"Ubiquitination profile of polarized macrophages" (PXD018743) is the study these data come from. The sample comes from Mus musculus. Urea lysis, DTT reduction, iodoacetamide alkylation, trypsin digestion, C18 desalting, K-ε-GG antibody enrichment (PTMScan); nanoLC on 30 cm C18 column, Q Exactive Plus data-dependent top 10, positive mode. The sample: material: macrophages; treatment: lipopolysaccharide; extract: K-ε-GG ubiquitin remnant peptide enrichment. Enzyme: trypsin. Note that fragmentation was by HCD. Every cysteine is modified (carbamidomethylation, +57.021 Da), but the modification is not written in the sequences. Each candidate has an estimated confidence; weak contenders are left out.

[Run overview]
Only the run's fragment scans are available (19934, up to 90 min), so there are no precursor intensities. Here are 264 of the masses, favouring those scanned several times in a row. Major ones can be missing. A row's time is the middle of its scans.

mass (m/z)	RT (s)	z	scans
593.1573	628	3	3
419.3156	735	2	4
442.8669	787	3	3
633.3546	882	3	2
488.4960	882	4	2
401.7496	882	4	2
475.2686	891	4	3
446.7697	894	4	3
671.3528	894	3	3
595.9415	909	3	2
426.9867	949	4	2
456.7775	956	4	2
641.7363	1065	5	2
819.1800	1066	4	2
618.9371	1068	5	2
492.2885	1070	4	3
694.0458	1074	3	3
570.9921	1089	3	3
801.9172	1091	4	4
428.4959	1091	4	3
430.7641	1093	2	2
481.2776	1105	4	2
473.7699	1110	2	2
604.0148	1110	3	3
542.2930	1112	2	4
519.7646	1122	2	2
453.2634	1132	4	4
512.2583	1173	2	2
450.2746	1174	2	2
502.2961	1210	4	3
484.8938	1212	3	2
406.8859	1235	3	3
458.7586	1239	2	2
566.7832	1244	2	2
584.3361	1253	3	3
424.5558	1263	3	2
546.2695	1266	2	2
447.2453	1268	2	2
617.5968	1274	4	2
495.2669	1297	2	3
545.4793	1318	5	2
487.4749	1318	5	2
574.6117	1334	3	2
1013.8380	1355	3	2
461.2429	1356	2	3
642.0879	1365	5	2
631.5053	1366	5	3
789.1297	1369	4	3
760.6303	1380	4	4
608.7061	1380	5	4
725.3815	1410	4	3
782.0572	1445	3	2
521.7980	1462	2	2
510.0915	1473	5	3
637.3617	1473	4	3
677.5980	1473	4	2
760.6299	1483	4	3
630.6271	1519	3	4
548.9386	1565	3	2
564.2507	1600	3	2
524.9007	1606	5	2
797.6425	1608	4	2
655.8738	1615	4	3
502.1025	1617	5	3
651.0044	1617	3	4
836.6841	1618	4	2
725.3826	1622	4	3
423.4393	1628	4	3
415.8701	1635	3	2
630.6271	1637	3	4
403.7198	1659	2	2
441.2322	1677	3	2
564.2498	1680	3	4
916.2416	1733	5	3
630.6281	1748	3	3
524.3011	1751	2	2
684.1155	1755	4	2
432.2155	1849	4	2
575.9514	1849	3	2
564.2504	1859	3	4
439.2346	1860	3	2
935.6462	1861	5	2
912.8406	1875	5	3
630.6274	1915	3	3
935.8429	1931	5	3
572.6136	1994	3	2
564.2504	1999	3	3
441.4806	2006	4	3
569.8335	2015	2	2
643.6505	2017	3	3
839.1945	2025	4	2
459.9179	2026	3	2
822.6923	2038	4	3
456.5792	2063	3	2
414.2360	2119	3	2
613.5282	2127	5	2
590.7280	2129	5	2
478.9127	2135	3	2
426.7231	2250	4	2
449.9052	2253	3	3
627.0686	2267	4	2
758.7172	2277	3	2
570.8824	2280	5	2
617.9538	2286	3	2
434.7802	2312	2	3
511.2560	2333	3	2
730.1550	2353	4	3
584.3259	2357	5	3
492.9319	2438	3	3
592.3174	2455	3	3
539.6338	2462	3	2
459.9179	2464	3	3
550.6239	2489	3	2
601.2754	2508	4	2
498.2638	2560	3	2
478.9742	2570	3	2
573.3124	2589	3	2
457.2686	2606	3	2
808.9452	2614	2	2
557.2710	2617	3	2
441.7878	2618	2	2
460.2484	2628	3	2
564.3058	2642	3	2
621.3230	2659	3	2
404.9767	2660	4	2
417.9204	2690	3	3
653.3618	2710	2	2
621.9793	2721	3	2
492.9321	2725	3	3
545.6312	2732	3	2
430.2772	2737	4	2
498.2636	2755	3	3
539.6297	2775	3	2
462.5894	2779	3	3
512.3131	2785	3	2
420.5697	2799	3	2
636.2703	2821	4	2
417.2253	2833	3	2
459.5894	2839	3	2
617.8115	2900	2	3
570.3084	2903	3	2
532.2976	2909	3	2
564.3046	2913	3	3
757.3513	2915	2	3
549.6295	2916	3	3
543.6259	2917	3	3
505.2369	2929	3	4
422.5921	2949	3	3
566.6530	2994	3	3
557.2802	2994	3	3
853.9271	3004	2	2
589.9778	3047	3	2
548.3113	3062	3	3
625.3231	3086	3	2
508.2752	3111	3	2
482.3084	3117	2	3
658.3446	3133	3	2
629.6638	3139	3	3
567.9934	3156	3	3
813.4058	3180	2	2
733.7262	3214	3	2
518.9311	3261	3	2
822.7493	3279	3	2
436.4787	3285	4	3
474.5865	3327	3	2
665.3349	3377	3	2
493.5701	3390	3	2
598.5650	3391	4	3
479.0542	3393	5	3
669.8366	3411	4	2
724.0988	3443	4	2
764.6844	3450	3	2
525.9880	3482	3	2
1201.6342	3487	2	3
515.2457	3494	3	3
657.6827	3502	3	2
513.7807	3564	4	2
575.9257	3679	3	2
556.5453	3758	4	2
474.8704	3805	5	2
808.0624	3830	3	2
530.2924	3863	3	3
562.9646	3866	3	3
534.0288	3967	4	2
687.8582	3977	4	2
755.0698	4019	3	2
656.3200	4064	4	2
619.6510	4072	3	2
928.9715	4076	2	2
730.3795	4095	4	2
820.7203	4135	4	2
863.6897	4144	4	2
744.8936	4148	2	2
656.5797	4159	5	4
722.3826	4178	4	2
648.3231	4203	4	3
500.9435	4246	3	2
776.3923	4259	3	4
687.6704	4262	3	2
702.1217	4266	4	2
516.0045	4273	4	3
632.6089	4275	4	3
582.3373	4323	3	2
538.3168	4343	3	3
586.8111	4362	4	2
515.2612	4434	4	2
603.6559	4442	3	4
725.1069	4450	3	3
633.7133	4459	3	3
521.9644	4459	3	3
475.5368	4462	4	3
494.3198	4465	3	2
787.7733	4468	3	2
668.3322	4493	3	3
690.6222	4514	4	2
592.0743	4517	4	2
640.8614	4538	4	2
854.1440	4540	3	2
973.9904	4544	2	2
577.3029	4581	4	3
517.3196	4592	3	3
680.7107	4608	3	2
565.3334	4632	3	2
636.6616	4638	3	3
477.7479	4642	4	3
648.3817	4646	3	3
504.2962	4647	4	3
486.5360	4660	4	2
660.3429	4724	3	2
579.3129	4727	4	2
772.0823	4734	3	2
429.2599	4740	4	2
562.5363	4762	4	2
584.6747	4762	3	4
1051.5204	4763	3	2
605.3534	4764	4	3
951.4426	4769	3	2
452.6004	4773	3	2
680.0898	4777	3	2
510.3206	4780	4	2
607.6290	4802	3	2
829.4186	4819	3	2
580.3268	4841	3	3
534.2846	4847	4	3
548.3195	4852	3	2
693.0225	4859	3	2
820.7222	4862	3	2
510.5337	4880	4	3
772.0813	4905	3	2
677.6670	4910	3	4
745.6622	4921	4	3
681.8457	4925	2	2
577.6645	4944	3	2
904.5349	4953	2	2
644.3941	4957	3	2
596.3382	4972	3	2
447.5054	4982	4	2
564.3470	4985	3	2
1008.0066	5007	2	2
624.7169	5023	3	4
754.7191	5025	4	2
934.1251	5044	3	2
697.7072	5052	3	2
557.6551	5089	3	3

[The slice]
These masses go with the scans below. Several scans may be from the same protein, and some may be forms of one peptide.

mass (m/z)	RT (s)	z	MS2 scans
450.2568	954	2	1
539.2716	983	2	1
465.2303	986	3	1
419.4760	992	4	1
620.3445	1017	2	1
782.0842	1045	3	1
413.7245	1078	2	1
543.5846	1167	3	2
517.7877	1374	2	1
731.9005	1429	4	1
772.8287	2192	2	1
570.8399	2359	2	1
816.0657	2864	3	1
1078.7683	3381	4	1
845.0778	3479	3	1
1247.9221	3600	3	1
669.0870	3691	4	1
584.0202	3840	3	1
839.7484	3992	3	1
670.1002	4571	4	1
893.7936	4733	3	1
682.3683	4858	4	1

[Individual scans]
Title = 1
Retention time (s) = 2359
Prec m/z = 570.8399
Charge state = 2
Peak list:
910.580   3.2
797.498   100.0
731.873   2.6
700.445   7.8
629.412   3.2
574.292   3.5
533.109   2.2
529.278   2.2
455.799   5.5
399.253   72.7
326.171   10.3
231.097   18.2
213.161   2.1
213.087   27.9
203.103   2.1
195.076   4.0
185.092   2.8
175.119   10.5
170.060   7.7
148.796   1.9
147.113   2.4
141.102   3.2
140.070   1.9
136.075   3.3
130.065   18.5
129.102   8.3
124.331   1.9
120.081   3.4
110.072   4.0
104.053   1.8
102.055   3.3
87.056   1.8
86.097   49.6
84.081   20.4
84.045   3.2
Interpreted peaks: 175.119 (y1+), 629.412 (y4+), 700.445 (y5+), 797.498 (y6+), 399.253 (y6++), 910.580 (y7+), 455.799 (y7++), 231.097 (b2+), 213.087 (b2-H2O+), 326.171 (b3-H2O+), 102.055 (a1+), 203.103 (a2+), 213.161 (internal-LV), 84.045 (imm. E-H2O), 86.097 (imm. L/I)
Hits:
1. ETIPAK[+114.0429]LVR	0.99

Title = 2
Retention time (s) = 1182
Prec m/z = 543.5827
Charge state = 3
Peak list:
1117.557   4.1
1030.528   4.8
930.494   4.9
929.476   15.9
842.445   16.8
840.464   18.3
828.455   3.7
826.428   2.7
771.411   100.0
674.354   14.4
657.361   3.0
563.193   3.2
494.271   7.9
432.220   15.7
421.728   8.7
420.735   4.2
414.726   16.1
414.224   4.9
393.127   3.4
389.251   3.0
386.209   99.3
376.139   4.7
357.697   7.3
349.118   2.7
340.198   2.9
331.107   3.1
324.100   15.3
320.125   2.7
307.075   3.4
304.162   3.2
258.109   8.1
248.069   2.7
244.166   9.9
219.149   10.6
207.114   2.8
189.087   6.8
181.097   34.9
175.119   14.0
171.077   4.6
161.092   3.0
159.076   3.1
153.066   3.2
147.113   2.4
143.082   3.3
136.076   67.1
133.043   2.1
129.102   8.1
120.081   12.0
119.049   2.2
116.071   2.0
Interpreted peaks: 175.119 (y1+), 304.162 (y2+), 432.220 (y3+), 674.354 (y4+), 771.411 (y5+), 386.209 (y5++), 842.445 (y6+), 421.728 (y6++), 929.476 (y7+), 1030.528 (y8+), 1117.557 (y9+), 324.100 (b2+), 393.127 (b3-H2O+), 159.076 (internal-SA), 161.092 (internal-ST-CO), 171.077 (internal-ST-H2O), 189.087 (internal-ST), 248.069 (internal-CS), 258.109 (internal-QE), 331.107 (internal-CST-H2O), 340.198 (internal-PK[+114.0429]), 349.118 (internal-CST), 133.043 (imm. C(cam)), 136.076 (imm. Y)
Hits:
1. YCSTSTSAPK[+114.0429]QER	0.99

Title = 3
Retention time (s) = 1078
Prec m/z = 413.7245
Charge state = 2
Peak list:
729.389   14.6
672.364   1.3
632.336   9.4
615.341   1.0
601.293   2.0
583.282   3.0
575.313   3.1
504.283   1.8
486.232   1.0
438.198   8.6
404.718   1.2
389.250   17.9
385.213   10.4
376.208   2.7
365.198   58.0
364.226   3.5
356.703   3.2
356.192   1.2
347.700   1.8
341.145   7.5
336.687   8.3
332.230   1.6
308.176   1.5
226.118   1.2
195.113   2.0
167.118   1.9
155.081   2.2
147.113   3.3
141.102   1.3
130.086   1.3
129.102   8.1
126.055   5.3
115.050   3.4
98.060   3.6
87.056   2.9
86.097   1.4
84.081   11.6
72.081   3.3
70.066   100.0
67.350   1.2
Interpreted peaks: 147.113 (y1+), 389.250 (y2+), 504.283 (y3+), 575.313 (y4+), 632.336 (y5+), 729.389 (y6+), 365.198 (y6++), 195.113 (b2+), 438.198 (b5+), 129.102 (y1-H2O+), 130.086 (y1-NH3+), 356.192 (y6-H2O++), 167.118 (a2+), 404.718 (parent-H2O++), 155.081 (internal-PG), 226.118 (internal-PGA), 341.145 (internal-PGAD), 486.232 (internal-GADK[+114.0429]), 583.282 (internal-PGADK[+114.0429]), 70.066 (imm. P), 84.081 (imm. K-NH3)
Hits:
1. PPGADK[+114.0429]K	0.99

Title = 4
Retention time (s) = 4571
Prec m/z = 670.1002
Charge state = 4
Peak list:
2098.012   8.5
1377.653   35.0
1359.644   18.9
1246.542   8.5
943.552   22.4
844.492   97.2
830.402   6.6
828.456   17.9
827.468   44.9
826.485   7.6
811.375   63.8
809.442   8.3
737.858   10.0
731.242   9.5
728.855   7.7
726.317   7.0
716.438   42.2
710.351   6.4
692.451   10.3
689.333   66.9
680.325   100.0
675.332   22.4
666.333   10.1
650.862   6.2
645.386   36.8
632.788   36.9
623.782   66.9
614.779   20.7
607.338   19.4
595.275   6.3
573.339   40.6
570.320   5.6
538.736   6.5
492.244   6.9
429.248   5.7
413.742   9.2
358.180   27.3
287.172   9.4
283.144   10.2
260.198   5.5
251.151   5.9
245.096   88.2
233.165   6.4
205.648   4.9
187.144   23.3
Interpreted peaks: nothing assigned
Hits: not identified

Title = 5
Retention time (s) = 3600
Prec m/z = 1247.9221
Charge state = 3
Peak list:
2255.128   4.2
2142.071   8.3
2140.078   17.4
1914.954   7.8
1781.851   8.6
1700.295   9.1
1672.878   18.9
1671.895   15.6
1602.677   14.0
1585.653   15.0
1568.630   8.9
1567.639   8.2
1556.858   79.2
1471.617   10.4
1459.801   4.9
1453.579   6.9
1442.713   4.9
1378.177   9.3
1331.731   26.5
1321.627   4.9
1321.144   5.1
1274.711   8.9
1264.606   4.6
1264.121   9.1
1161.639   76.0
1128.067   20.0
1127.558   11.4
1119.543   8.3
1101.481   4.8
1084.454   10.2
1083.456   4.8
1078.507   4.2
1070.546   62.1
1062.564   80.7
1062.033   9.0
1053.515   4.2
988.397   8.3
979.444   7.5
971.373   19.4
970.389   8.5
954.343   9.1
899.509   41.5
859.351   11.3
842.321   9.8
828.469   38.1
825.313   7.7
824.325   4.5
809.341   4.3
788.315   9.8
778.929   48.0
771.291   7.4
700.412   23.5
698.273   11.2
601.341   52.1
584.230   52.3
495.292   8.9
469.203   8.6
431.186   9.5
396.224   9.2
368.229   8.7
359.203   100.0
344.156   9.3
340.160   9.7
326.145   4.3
Interpreted peaks: 359.203 (y3+), 601.341 (y4+), 700.412 (y5+), 828.469 (y6+), 899.509 (y7+), 1062.564 (y8+), 1161.639 (y9+), 1274.711 (y10+), 1331.731 (y11+), 1459.801 (y12+), 1556.858 (y13+), 778.929 (y13++), 1671.895 (y14+), 1914.954 (y16+), 2140.078 (y18+), 1070.546 (y18++), 1127.558 (y19++), 1264.121 (y21++), 1321.144 (y22++), 344.156 (b3+), 431.186 (b4+), 788.315 (b7+), 859.351 (b8+), 988.397 (b9+), 1101.481 (b10+), 1602.677 (b14+), 1062.033 (y18-NH3++), 326.145 (b3-H2O+), 771.291 (b7-NH3+), 842.321 (b8-NH3+), 970.389 (b9-H2O+), 971.373 (b9-NH3+), 1083.456 (b10-H2O+), 1084.454 (b10-NH3+), 1471.617 (b13-NH3+), 1585.653 (b14-NH3+), 340.160 (internal-NPQ), 396.224 (internal-PQGI), 469.203 (internal-PQNE), 495.292 (internal-PQGIV), 584.230 (internal-PQNED), 1128.067 (y19++ iso1)
Hits:
1. NTQSENNAELNSWNPQNEDPQGIVYAQVK[+114.0429]PSR	0.99

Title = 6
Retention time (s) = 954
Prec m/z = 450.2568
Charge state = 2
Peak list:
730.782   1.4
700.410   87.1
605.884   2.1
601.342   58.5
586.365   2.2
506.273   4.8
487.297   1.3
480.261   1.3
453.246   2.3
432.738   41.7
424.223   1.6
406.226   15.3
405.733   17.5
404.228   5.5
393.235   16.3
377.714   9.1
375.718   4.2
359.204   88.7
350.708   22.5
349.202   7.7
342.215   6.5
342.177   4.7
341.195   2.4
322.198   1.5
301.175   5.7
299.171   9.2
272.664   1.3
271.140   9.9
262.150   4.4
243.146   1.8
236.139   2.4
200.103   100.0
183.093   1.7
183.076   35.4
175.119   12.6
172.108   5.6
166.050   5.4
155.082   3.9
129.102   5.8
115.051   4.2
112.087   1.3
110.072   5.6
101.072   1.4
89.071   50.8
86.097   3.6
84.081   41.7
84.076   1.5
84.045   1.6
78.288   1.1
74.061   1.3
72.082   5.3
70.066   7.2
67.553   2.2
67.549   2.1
Relative to scan 5, this peptide measures about 2842.25 Da lighter. Shared peaks include that scan's y3+, y4+ and y5+.
Interpreted peaks: 175.119 (y1+), 262.150 (y2+), 359.204 (y3+), 601.342 (y4+), 301.175 (y4++), 700.410 (y5+), 350.708 (y5++), 200.103 (b2+), 299.171 (b3+), 341.195 (y3-H2O+), 342.177 (y3-NH3+), 405.733 (y6-H2O++), 406.226 (y6-NH3++), 183.076 (b2-NH3+), 172.108 (a2+), 342.215 (internal-VK[+114.0429]), 70.066 (imm. P), 72.082 (imm. V), 84.045 (imm. Q-NH3), 101.072 (imm. Q), 112.087 (imm. R-NH3)
Hits:
1. AQVK[+114.0429]PSR	0.99

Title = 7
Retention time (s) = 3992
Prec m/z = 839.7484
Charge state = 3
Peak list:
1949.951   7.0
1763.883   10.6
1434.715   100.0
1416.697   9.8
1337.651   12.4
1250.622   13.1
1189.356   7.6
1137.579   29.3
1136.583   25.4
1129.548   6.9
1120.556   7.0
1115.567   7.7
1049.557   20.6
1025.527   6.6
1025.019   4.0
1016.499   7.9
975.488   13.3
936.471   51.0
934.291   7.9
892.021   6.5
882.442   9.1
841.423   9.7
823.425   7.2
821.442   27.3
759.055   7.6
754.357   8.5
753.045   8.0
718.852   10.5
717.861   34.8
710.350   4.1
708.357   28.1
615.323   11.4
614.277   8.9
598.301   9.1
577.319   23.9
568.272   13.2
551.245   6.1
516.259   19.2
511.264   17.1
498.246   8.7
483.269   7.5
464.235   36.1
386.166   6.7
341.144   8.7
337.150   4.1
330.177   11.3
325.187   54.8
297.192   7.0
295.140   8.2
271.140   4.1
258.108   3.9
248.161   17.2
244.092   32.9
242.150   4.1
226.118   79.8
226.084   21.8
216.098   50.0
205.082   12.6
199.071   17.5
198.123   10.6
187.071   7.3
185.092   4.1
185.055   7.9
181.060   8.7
Interpreted peaks: 248.161 (y2+), 464.235 (y4+), 577.319 (y5+), 708.357 (y6+), 821.442 (y7+), 936.471 (y8+), 1049.557 (y9+), 1136.583 (y10+), 1250.622 (y11+), 1337.651 (y12+), 1434.715 (y13+), 717.861 (y13++), 1763.883 (y15+), 882.442 (y15++), 1949.951 (y16+), 975.488 (y16++), 1025.019 (y17++), 1137.579 (y19++), 244.092 (b2+), 341.144 (b3+), 568.272 (b5+), 754.357 (b6+), 1416.697 (y13-H2O+), 1016.499 (y17-NH3++), 226.084 (b2-H2O+), 551.245 (b5-NH3+), 216.098 (a2+), 185.092 (internal-PS), 198.123 (internal-PQ-CO), 226.118 (internal-PQ), 325.187 (internal-PQV), 330.177 (internal-SK[+114.0429]), 386.166 (internal-PSNS), 498.246 (internal-WSK[+114.0429]-H2O), 511.264 (internal-PQVW), 516.259 (internal-WSK[+114.0429]), 598.301 (internal-PQVWS), 614.277 (internal-PSNSLD), 615.323 (internal-VWSK[+114.0429]), 1025.527 (y17++ iso1)
Hits:
1. NEPQVWSK[+114.0429]PSNSLDLMISETK	0.99

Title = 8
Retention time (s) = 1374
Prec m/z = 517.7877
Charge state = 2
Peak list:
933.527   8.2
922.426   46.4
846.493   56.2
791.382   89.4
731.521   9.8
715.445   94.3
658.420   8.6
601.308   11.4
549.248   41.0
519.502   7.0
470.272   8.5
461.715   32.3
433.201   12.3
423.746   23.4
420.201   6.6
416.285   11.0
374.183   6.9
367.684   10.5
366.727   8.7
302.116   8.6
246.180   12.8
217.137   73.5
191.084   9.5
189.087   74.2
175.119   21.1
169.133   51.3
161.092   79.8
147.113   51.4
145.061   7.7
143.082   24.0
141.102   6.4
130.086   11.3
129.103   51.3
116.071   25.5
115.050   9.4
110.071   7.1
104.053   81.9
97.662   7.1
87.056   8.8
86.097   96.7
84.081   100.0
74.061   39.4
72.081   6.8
Interpreted peaks: 147.113 (y1+), 246.180 (y2+), 416.285 (y4+), 658.420 (y5+), 715.445 (y6+), 846.493 (y7+), 423.746 (y7++), 933.527 (y8+), 189.087 (b2+), 129.103 (y1-H2O+), 130.086 (y1-NH3+), 302.116 (b3-H2O+), 74.061 (a1+), 161.092 (a2+), 470.272 (internal-GK[+114.0429]AV), 72.081 (imm. V), 84.081 (imm. K-NH3), 104.053 (imm. M)
Hits:
1. TSMGK[+114.0429]AVVK	0.99

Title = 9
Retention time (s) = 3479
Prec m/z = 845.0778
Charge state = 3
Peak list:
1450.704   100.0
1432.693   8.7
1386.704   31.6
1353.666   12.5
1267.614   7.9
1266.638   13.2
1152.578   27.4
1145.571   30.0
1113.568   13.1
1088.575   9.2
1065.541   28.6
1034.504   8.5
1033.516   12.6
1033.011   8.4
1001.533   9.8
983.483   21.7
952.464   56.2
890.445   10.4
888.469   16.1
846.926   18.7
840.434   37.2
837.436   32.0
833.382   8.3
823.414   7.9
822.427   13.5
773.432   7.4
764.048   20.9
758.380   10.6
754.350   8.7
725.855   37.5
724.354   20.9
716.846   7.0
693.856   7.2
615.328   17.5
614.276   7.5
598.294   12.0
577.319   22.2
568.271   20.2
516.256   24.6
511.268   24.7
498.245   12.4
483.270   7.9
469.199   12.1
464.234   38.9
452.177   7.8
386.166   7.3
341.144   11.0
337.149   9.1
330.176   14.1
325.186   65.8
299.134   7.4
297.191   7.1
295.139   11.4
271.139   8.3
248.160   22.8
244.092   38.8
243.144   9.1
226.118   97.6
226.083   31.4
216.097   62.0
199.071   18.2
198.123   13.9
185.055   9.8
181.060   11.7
Relative to scan 7, the neutral mass is about 15.99 Da heavier. Shared peaks include that scan's b2+, b3+, b5+, b6+, y2+, y4+ and y5+. Shifted by that mass: scan 7's y6+ to 724.354, y7+ to 837.436, y8+ to 952.464, y9+ to 1065.541, y10+ to 1152.578.
Interpreted peaks: 248.160 (y2+), 464.234 (y4+), 577.319 (y5+), 724.354 (y6+), 837.436 (y7+), 952.464 (y8+), 1065.541 (y9+), 1152.578 (y10+), 1353.666 (y12+), 1450.704 (y13+), 725.855 (y13++), 846.926 (y14++), 890.445 (y15++), 983.483 (y16++), 1033.011 (y17++), 1145.571 (y19++), 764.048 (y19+++), 244.092 (b2+), 341.144 (b3+), 469.199 (b4+), 568.271 (b5+), 754.350 (b6+), 1267.614 (b10+), 888.469 (y8-CH4SO+), 1088.575 (y10-CH4SO+), 1386.704 (y13-CH4SO+), 1432.693 (y13-H2O+), 693.856 (y13-CH4SO++), 716.846 (y13-H2O++), 1113.568 (y19-CH4SO++), 226.083 (b2-H2O+), 452.177 (b4-NH3+), 216.097 (a2+), 198.123 (internal-PQ-CO), 226.118 (internal-PQ), 299.134 (internal-PSN), 325.186 (internal-PQV), 330.176 (internal-SK[+114.0429]), 386.166 (internal-PSNS), 498.245 (internal-WSK[+114.0429]-H2O), 511.268 (internal-PQVW), 516.256 (internal-WSK[+114.0429]), 598.294 (internal-PQVWS), 614.276 (internal-PSNSLD), 615.328 (internal-VWSK[+114.0429]), 840.434 (internal-PQVWSK[+114.0429]), 1033.516 (y17++ iso1)
Hits:
1. NEPQVWSK[+114.0429]PSNSLDLM[+15.9949]ISETK	0.99

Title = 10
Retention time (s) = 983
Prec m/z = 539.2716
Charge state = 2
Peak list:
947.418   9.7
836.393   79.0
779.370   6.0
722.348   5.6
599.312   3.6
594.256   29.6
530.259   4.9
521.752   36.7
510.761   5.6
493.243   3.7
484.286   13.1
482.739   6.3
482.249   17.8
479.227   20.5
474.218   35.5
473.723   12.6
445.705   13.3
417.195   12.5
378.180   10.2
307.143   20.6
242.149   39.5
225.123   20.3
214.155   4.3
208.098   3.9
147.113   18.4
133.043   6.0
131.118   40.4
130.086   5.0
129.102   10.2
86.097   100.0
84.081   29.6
Interpreted peaks: 147.113 (y1+), 307.143 (y2+), 378.180 (y3+), 479.227 (y4+), 594.256 (y5+), 836.393 (y6+), 242.149 (b2+), 484.286 (b3+), 599.312 (b4+), 129.102 (y1-H2O+), 130.086 (y1-NH3+), 947.418 (y7-NH3+), 473.723 (y7-H2O++), 474.218 (y7-NH3++), 225.123 (b2-NH3+), 214.155 (a2+), 530.259 (internal-K[+114.0429]DTA), 84.081 (imm. K-NH3), 86.097 (imm. L/I), 133.043 (imm. C(cam))
Hits:
1. LQK[+114.0429]DTACK	0.99

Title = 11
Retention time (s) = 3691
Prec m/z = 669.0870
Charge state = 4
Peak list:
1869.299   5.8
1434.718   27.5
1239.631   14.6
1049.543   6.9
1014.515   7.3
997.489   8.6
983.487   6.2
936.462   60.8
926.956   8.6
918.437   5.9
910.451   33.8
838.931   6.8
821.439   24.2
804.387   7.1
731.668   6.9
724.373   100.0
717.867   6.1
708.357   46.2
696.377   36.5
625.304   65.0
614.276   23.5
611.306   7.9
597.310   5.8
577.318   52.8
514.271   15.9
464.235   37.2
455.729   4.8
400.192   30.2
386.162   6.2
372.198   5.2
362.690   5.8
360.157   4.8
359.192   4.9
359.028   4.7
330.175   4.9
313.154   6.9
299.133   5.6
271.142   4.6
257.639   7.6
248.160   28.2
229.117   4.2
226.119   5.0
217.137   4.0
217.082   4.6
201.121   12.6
Compared with scan 7, the neutral mass is about 156.10 Da heavier. Recurring here: that scan's y4+, y5+, y6+, y7+, y8+, y9+, y13+ and y13++. Moved by the same mass: that scan's b2+ to 400.192 (b3+ here), b5+ to 724.373 (b6+ here), b6+ to 910.451 (b7+ here).
Interpreted peaks: 248.160 (y2+), 464.235 (y4+), 577.318 (y5+), 708.357 (y6+), 821.439 (y7+), 936.462 (y8+), 1049.543 (y9+), 1434.718 (y13+), 717.867 (y13++), 838.931 (y14++), 400.192 (b3+), 625.304 (b5+), 313.154 (b5++), 724.373 (b6+), 362.690 (b6++), 910.451 (b7+), 455.729 (b7++), 997.489 (b8+), 1239.631 (b9+), 926.956 (b15++), 983.487 (b16++), 359.192 (y3-H2O+), 611.306 (b9-H2O++), 804.387 (b13-NH3++), 918.437 (b15-NH3++), 372.198 (a3+), 597.310 (a5+), 696.377 (a6+), 201.121 (internal-SL), 217.082 (internal-SE), 226.119 (internal-PQ), 229.117 (internal-LD), 299.133 (internal-PSN), 330.175 (internal-SK[+114.0429]), 360.157 (internal-DLM), 614.276 (internal-PSNSLD)
Hits:
1. RNEPQVWSK[+114.0429]PSNSLDLMISETK	0.99

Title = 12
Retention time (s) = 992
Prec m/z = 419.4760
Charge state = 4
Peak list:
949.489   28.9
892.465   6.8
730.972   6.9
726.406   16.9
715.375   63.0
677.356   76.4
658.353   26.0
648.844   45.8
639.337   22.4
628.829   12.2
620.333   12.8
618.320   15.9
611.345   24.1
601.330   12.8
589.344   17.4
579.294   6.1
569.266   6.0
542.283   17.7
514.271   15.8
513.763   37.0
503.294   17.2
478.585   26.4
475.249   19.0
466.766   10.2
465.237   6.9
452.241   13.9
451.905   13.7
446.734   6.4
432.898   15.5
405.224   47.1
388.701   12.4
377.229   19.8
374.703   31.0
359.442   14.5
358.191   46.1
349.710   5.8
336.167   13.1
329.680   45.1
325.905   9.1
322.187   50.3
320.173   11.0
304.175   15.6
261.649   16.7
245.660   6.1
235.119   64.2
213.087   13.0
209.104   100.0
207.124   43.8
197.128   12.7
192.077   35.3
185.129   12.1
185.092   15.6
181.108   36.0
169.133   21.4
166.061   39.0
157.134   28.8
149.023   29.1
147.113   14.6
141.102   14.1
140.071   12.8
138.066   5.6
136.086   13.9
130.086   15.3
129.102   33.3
Interpreted peaks: 147.113 (y1+), 503.294 (y3+), 618.320 (y4+), 715.375 (y5+), 358.191 (y5++), 949.489 (y7+), 475.249 (y7++), 579.294 (y9++), 628.829 (y10++), 677.356 (y11++), 451.905 (y11+++), 185.129 (b2+), 322.187 (b3+), 589.344 (b6+), 726.406 (b7+), 129.102 (y1-H2O+), 130.086 (y1-NH3+), 304.175 (b3-H2O+), 157.134 (a2+), 405.224 (internal-AHPV), 569.266 (internal-PDNK[+114.0429]), 639.337 (internal-PVAHPH), 452.241 (y11+++ iso1)
Hits:
1. LAHPVAHPHPDNK[+114.0429]K	0.99

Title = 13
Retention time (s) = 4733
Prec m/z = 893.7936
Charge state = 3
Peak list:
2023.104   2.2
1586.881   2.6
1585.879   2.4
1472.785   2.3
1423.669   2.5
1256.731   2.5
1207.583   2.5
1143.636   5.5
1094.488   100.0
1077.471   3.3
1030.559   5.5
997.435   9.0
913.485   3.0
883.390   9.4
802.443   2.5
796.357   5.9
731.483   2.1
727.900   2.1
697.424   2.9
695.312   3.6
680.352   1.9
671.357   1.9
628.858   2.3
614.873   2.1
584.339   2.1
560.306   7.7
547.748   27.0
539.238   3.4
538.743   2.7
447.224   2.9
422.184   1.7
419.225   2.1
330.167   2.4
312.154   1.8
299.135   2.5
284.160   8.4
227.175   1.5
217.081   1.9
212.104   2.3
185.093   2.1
Interpreted peaks: 422.184 (y3+), 695.312 (y6+), 796.357 (y7+), 883.390 (y8+), 997.435 (y9+), 1094.488 (y10+), 547.748 (y10++), 1207.583 (y11+), 1423.669 (y13+), 185.093 (b2+), 284.160 (b3+), 447.224 (b4+), 560.306 (b5+), 802.443 (b6+), 1030.559 (b8+), 1143.636 (b9+), 1256.731 (b10+), 628.858 (b10++), 1472.785 (b12+), 1585.879 (b13+), 1077.471 (y10-NH3+), 538.743 (y10-H2O++), 539.238 (y10-NH3++), 727.900 (b12-H2O++), 419.225 (a4+), 212.104 (internal-PN), 217.081 (internal-SE), 227.175 (internal-LL), 299.135 (internal-PNS), 312.154 (internal-LSE-H2O), 330.167 (internal-LSE), 584.339 (internal-LK[+114.0429]DL), 1586.881 (b13+ iso1)
Hits:
1. SPVYLK[+114.0429]DLLLSEIPNSTSSVCSR	0.99

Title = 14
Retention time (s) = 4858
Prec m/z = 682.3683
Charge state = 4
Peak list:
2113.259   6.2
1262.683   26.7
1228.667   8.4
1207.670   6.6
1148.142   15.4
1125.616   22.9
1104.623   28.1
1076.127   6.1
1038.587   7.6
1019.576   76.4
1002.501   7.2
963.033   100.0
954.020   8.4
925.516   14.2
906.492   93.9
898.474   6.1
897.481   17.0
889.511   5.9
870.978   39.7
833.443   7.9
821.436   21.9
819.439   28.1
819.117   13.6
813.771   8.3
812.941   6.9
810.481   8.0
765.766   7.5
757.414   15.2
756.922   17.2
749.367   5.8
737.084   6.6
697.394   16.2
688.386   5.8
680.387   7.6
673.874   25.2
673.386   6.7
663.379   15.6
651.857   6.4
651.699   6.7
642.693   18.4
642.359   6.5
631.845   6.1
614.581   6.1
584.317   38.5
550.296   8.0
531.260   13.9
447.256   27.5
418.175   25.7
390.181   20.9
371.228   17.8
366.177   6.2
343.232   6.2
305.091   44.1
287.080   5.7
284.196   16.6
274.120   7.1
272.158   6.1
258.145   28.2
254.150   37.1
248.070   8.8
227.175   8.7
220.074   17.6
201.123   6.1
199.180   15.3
Interpreted peaks: 447.256 (y4+), 584.317 (y5+), 697.394 (y6+), 810.481 (y7+), 925.516 (y8+), 1038.587 (y9+), 1125.616 (y10+), 1262.683 (y11+), 631.845 (y11++), 688.386 (y12++), 756.922 (y13++), 821.436 (y14++), 870.978 (y15++), 906.492 (y16++), 963.033 (y17++), 642.359 (y17+++), 1019.576 (y18++), 1076.127 (y19++), 1104.623 (y20++), 1148.142 (y21++), 765.766 (y21+++), 819.117 (y22+++), 614.581 (y22++++), 272.158 (b3+), 812.941 (y14-NH3++), 954.020 (y17-H2O++), 254.150 (b3-H2O+), 897.481 (b9-H2O+), 199.180 (internal-LL-CO), 201.123 (internal-SI), 220.074 (internal-CS-CO), 227.175 (internal-LL), 248.070 (internal-CS), 258.145 (internal-SGL), 274.120 (internal-IC), 284.196 (internal-GLL), 287.080 (internal-CSG-H2O), 305.091 (internal-CSG), 366.177 (internal-VEH), 371.228 (internal-SGLL), 418.175 (internal-ICSG)
Hits:
1. ASICSGLLLAVEHLHSLDIIHSNVK	0.90

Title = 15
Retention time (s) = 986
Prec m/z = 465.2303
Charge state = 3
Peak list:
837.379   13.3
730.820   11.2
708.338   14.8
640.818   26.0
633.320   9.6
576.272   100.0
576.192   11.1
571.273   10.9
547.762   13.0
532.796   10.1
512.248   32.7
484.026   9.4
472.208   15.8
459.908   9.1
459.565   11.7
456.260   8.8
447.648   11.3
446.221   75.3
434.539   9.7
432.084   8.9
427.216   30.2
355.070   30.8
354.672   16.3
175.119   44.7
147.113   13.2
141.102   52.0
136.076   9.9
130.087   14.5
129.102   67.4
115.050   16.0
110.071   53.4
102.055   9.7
Interpreted peaks: 175.119 (y1+), 472.208 (y3+), 571.273 (y4+), 708.338 (y5+), 354.672 (y5++), 837.379 (y6+), 512.248 (y8++), 547.762 (y9++), 576.272 (y10++), 102.055 (imm. E), 110.071 (imm. H)
Hits:
1. K[+114.0429]GASVEHVCHR	0.99

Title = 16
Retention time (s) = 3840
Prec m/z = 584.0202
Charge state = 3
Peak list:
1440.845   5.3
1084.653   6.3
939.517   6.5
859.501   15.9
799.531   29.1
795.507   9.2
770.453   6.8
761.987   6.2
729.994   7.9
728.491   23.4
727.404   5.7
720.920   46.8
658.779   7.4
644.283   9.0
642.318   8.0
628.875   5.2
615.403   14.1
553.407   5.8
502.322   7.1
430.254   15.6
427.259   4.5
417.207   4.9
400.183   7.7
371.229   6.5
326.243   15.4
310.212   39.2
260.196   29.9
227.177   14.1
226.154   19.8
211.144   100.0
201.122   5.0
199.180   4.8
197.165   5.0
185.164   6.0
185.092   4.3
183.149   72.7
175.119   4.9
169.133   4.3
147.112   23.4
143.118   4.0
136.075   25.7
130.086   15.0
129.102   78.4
Interpreted peaks: 147.112 (y1+), 260.196 (y2+), 502.322 (y4+), 615.403 (y5+), 728.491 (y6+), 799.531 (y7+), 628.875 (y10++), 1440.845 (y12+), 720.920 (y12++), 770.453 (y13++), 211.144 (b2+), 310.212 (b3+), 129.102 (y1-H2O+), 130.086 (y1-NH3+), 371.229 (y3-H2O+), 183.149 (a2+), 185.092 (internal-PS), 199.180 (internal-LL-CO), 227.177 (internal-LL), 400.183 (internal-PSSQ), 642.318 (internal-PSSQK[+114.0429])
Hits:
1. PLVPSSQK[+114.0429]ALLLELK	0.99

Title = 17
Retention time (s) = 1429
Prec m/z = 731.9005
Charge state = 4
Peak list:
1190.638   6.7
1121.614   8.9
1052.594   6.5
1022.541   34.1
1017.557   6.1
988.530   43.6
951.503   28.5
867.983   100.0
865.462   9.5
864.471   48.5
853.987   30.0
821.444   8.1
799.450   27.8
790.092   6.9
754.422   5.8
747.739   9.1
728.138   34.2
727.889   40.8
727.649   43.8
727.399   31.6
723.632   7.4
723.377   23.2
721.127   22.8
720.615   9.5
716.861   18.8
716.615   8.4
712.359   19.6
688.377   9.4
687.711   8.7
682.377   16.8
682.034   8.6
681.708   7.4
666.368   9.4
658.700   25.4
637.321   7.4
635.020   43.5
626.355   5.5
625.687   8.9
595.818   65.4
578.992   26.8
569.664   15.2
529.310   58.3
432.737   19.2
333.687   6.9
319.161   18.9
Interpreted peaks: 529.310 (y5+), 666.368 (y6+), 333.687 (y6++), 864.471 (y8+), 432.737 (y8++), 951.503 (y9+), 1022.541 (y10+), 1190.638 (y12+), 595.818 (y12++), 988.530 (y19++), 1052.594 (y20++), 637.321 (b6+), 319.161 (b6++), 821.444 (b8+), 799.450 (b15++), 867.983 (b16++), 578.992 (b16+++), 635.020 (b18+++), 658.700 (b19+++), 687.711 (b20+++), 1121.614 (b22-NH3++), 727.399 (parent-H2O++++), 727.649 (parent-NH3++++)
Hits:
1. RGHSAQIAKPIRPGQHPAASPTHPGTVR	0.90

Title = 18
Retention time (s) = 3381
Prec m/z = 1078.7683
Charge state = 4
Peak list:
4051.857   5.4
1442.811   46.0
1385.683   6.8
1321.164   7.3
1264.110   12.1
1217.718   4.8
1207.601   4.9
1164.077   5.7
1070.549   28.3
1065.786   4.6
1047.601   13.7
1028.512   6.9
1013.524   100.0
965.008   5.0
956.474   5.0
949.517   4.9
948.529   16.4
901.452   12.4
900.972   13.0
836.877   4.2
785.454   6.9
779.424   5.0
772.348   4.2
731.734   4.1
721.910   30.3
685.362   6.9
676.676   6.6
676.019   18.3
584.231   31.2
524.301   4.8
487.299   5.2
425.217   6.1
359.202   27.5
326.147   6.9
Interpreted peaks: 359.202 (y3+), 487.299 (y4+), 785.454 (y7+), 948.529 (y8+), 1047.601 (y9+), 524.301 (y9++), 1217.718 (y11+), 1442.811 (y13+), 721.910 (y13++), 779.424 (y14++), 900.972 (y16++), 965.008 (y17++), 1013.524 (y18++), 676.019 (y18+++), 1070.549 (y19++), 1264.110 (y22++), 685.362 (b6+), 1028.512 (b9+), 772.348 (b14++), 836.877 (b15++), 956.474 (y17-NH3++), 326.147 (b4-H2O+), 425.217 (b5-H2O+), 584.231 (internal-PQNED)
Hits:
1. ANASVK[+114.0429]NTQSENNAELNSWNPQNEDPQGIVYAQVKPSR	0.90

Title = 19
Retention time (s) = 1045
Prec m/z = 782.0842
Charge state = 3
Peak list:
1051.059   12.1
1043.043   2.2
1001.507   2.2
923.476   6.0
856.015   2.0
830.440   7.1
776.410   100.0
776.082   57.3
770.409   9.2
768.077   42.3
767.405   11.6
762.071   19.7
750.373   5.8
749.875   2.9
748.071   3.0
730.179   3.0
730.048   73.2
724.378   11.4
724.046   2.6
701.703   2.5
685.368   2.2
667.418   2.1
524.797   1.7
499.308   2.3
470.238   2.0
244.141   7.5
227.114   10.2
Interpreted peaks: 499.308 (y4+), 685.368 (y6+), 1051.059 (y18++), 244.141 (b2+), 470.238 (b4+), 830.440 (b14++), 923.476 (b16++), 1001.507 (b17++), 227.114 (b2-NH3+), 776.082 (parent-H2O+++), 776.410 (parent-NH3+++)
Hits:
1. SRPETGRPRPK[+114.0429]GPEGERPAR	0.90

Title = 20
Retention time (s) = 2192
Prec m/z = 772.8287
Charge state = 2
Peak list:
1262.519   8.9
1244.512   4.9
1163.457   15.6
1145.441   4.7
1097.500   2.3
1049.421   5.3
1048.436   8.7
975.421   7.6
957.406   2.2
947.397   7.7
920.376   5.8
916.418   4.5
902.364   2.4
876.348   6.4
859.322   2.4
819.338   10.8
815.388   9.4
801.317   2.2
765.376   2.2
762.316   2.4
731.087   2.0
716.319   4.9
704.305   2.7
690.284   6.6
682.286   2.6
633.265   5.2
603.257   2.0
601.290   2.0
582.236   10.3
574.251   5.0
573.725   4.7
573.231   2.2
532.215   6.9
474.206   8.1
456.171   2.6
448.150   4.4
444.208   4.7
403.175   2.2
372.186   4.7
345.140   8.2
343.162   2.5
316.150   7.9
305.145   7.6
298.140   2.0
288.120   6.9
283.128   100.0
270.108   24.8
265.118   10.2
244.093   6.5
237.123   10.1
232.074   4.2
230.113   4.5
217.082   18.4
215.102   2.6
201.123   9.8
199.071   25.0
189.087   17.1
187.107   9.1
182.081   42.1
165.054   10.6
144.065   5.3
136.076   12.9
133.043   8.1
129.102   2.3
Interpreted peaks: 182.081 (y1+), 283.128 (y2+), 1097.500 (y8+), 217.082 (b2+), 288.120 (b3+), 448.150 (b4+), 690.284 (b5+), 819.338 (b6+), 920.376 (b7+), 1048.436 (b8+), 1163.457 (b9+), 582.236 (b9++), 1262.519 (b10+), 682.286 (b11++), 265.118 (y2-H2O+), 199.071 (b2-H2O+), 270.108 (b3-H2O+), 801.317 (b6-H2O+), 902.364 (b7-H2O+), 1145.441 (b9-H2O+), 573.231 (b9-H2O++), 573.725 (b9-NH3++), 1244.512 (b10-H2O+), 189.087 (a2+), 187.107 (internal-DV-CO), 201.123 (internal-VT), 215.102 (internal-DV), 230.113 (internal-TQ), 232.074 (internal-AC), 244.093 (internal-QD), 298.140 (internal-DVT-H2O), 316.150 (internal-DVT), 343.162 (internal-QDV), 345.140 (internal-TQD), 372.186 (internal-K[+114.0429]E), 403.175 (internal-CK[+114.0429]), 444.208 (internal-TQDV), 532.215 (internal-CK[+114.0429]E), 601.290 (internal-K[+114.0429]ETQ), 603.257 (internal-ACK[+114.0429]E), 633.265 (internal-CK[+114.0429]ET), 133.043 (imm. C(cam)), 136.076 (imm. Y)
Hits:
1. DTACK[+114.0429]ETQDVTY	0.99

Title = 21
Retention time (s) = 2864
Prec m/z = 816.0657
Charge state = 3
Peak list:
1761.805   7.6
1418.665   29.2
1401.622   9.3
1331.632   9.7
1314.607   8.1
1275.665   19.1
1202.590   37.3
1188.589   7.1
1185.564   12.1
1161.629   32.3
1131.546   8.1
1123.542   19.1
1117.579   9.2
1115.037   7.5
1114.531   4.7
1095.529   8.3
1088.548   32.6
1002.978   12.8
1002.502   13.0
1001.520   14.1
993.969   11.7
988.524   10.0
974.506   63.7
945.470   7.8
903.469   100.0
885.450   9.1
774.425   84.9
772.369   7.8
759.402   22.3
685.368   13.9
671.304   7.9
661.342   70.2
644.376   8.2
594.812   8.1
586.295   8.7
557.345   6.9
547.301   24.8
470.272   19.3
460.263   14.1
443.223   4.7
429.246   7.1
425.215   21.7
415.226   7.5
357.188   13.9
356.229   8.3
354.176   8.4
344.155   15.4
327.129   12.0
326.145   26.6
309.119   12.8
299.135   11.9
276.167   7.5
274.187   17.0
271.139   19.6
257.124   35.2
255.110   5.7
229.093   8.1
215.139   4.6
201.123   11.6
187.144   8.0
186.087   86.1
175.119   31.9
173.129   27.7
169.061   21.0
Interpreted peaks: 175.119 (y1+), 274.187 (y2+), 460.263 (y3+), 547.301 (y4+), 661.342 (y5+), 774.425 (y6+), 903.469 (y7+), 974.506 (y8+), 1088.548 (y9+), 1202.590 (y10+), 1331.632 (y11+), 1418.665 (y12+), 1761.805 (y15+), 1095.529 (y18++), 186.087 (b2+), 257.124 (b3+), 344.155 (b4+), 443.223 (b5+), 685.368 (b6+), 885.450 (y7-H2O+), 1185.564 (y10-NH3+), 1314.607 (y11-NH3+), 169.061 (b2-NH3+), 326.145 (b4-H2O+), 327.129 (b4-NH3+), 425.215 (b5-H2O+), 671.304 (b12-NH3++), 415.226 (a5+), 229.093 (internal-NN), 357.188 (internal-K[+114.0429]N), 429.246 (internal-SVK[+114.0429]), 586.295 (internal-K[+114.0429]NTQ)
Hits:
1. ANASVK[+114.0429]NTQSENNAELNSWVR	0.90

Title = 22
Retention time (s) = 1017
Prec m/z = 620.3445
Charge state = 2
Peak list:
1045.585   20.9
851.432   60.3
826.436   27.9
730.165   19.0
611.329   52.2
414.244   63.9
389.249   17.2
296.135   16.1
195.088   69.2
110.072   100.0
Interpreted peaks: 389.249 (y2+), 826.436 (y7+), 414.244 (b4+), 851.432 (b9+), 611.329 (parent-H2O++)
Hits:
1. RSAVPPGADK[+114.0429]K	0.55
2. RSAVPPGADKK[+114.0429]	0.05
Same sequence; the site is what is uncertain.

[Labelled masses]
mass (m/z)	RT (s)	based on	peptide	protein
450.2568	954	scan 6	AQVK[+114.0429]PSR	Lilrb4a (or a close relative)
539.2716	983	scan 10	LQK[+114.0429]DTACK	Lilrb4a
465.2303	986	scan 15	K[+114.0429]GASVEHVCHR	Drg2
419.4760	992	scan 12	LAHPVAHPHPDNK[+114.0429]K	Irak2
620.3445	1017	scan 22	RSAVPPGADK[+114.0429]K (uncertain)	Rps10, if the peptide is right
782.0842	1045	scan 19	SRPETGRPRPK[+114.0429]GPEGERPAR	Rps10
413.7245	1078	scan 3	PPGADK[+114.0429]K	Rps10
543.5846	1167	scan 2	YCSTSTSAPK[+114.0429]QER	Irak2
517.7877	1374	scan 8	TSMGK[+114.0429]AVVK	Irak2
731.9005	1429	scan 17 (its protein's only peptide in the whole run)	RGHSAQIAKPIRPGQHPAASPTHPGTVR	Kif5b (rests on one peptide)
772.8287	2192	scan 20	DTACK[+114.0429]ETQDVTY	Lilrb4a
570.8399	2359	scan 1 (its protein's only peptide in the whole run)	ETIPAK[+114.0429]LVR	Srxn1 (rests on one peptide)
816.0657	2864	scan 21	ANASVK[+114.0429]NTQSENNAELNSWVR	a variant or close relative of Lilrb4a
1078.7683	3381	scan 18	ANASVK[+114.0429]NTQSENNAELNSWNPQNEDPQGIVYAQVKPSR	Lilrb4a
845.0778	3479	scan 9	NEPQVWSK[+114.0429]PSNSLDLM[+15.9949]ISETK	Lilrb4a (or a close relative)
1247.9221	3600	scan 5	NTQSENNAELNSWNPQNEDPQGIVYAQVK[+114.0429]PSR	Lilrb4a
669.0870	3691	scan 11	RNEPQVWSK[+114.0429]PSNSLDLMISETK	Lilrb4a (or a close relative)
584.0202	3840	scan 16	PLVPSSQK[+114.0429]ALLLELK	Cdc34
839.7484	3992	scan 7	NEPQVWSK[+114.0429]PSNSLDLMISETK	Lilrb4a (or a close relative)
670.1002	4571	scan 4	no label	-
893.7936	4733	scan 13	SPVYLK[+114.0429]DLLLSEIPNSTSSVCSR	Irak2
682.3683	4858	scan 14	ASICSGLLLAVEHLHSLDIIHSNVK	Irak2

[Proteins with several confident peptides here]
- Scans 2, 8, 12, 13 and 14: 5 peptides of Interleukin-1 receptor-associated kinase-like 2 (Irak2, Q8CFA1). These scans cover residues 173-185, 311-335, 349-362, 418-440 and 442-450 of its 622 residues.
- Scans 3 and 19: 2 peptides of Small ribosomal subunit protein eS10 (Rps10, P63325). These scans cover residues 97-116 and 133-139 of its 165 residues. Scan 22 may belong here too.
- Scans 5, 6, 7, 9, 10, 11, 18, 20 and 21: 8 peptides of Leukocyte immunoglobulin-like receptor subfamily B member 4A (Lilrb4a, Q64281) or of its close relatives.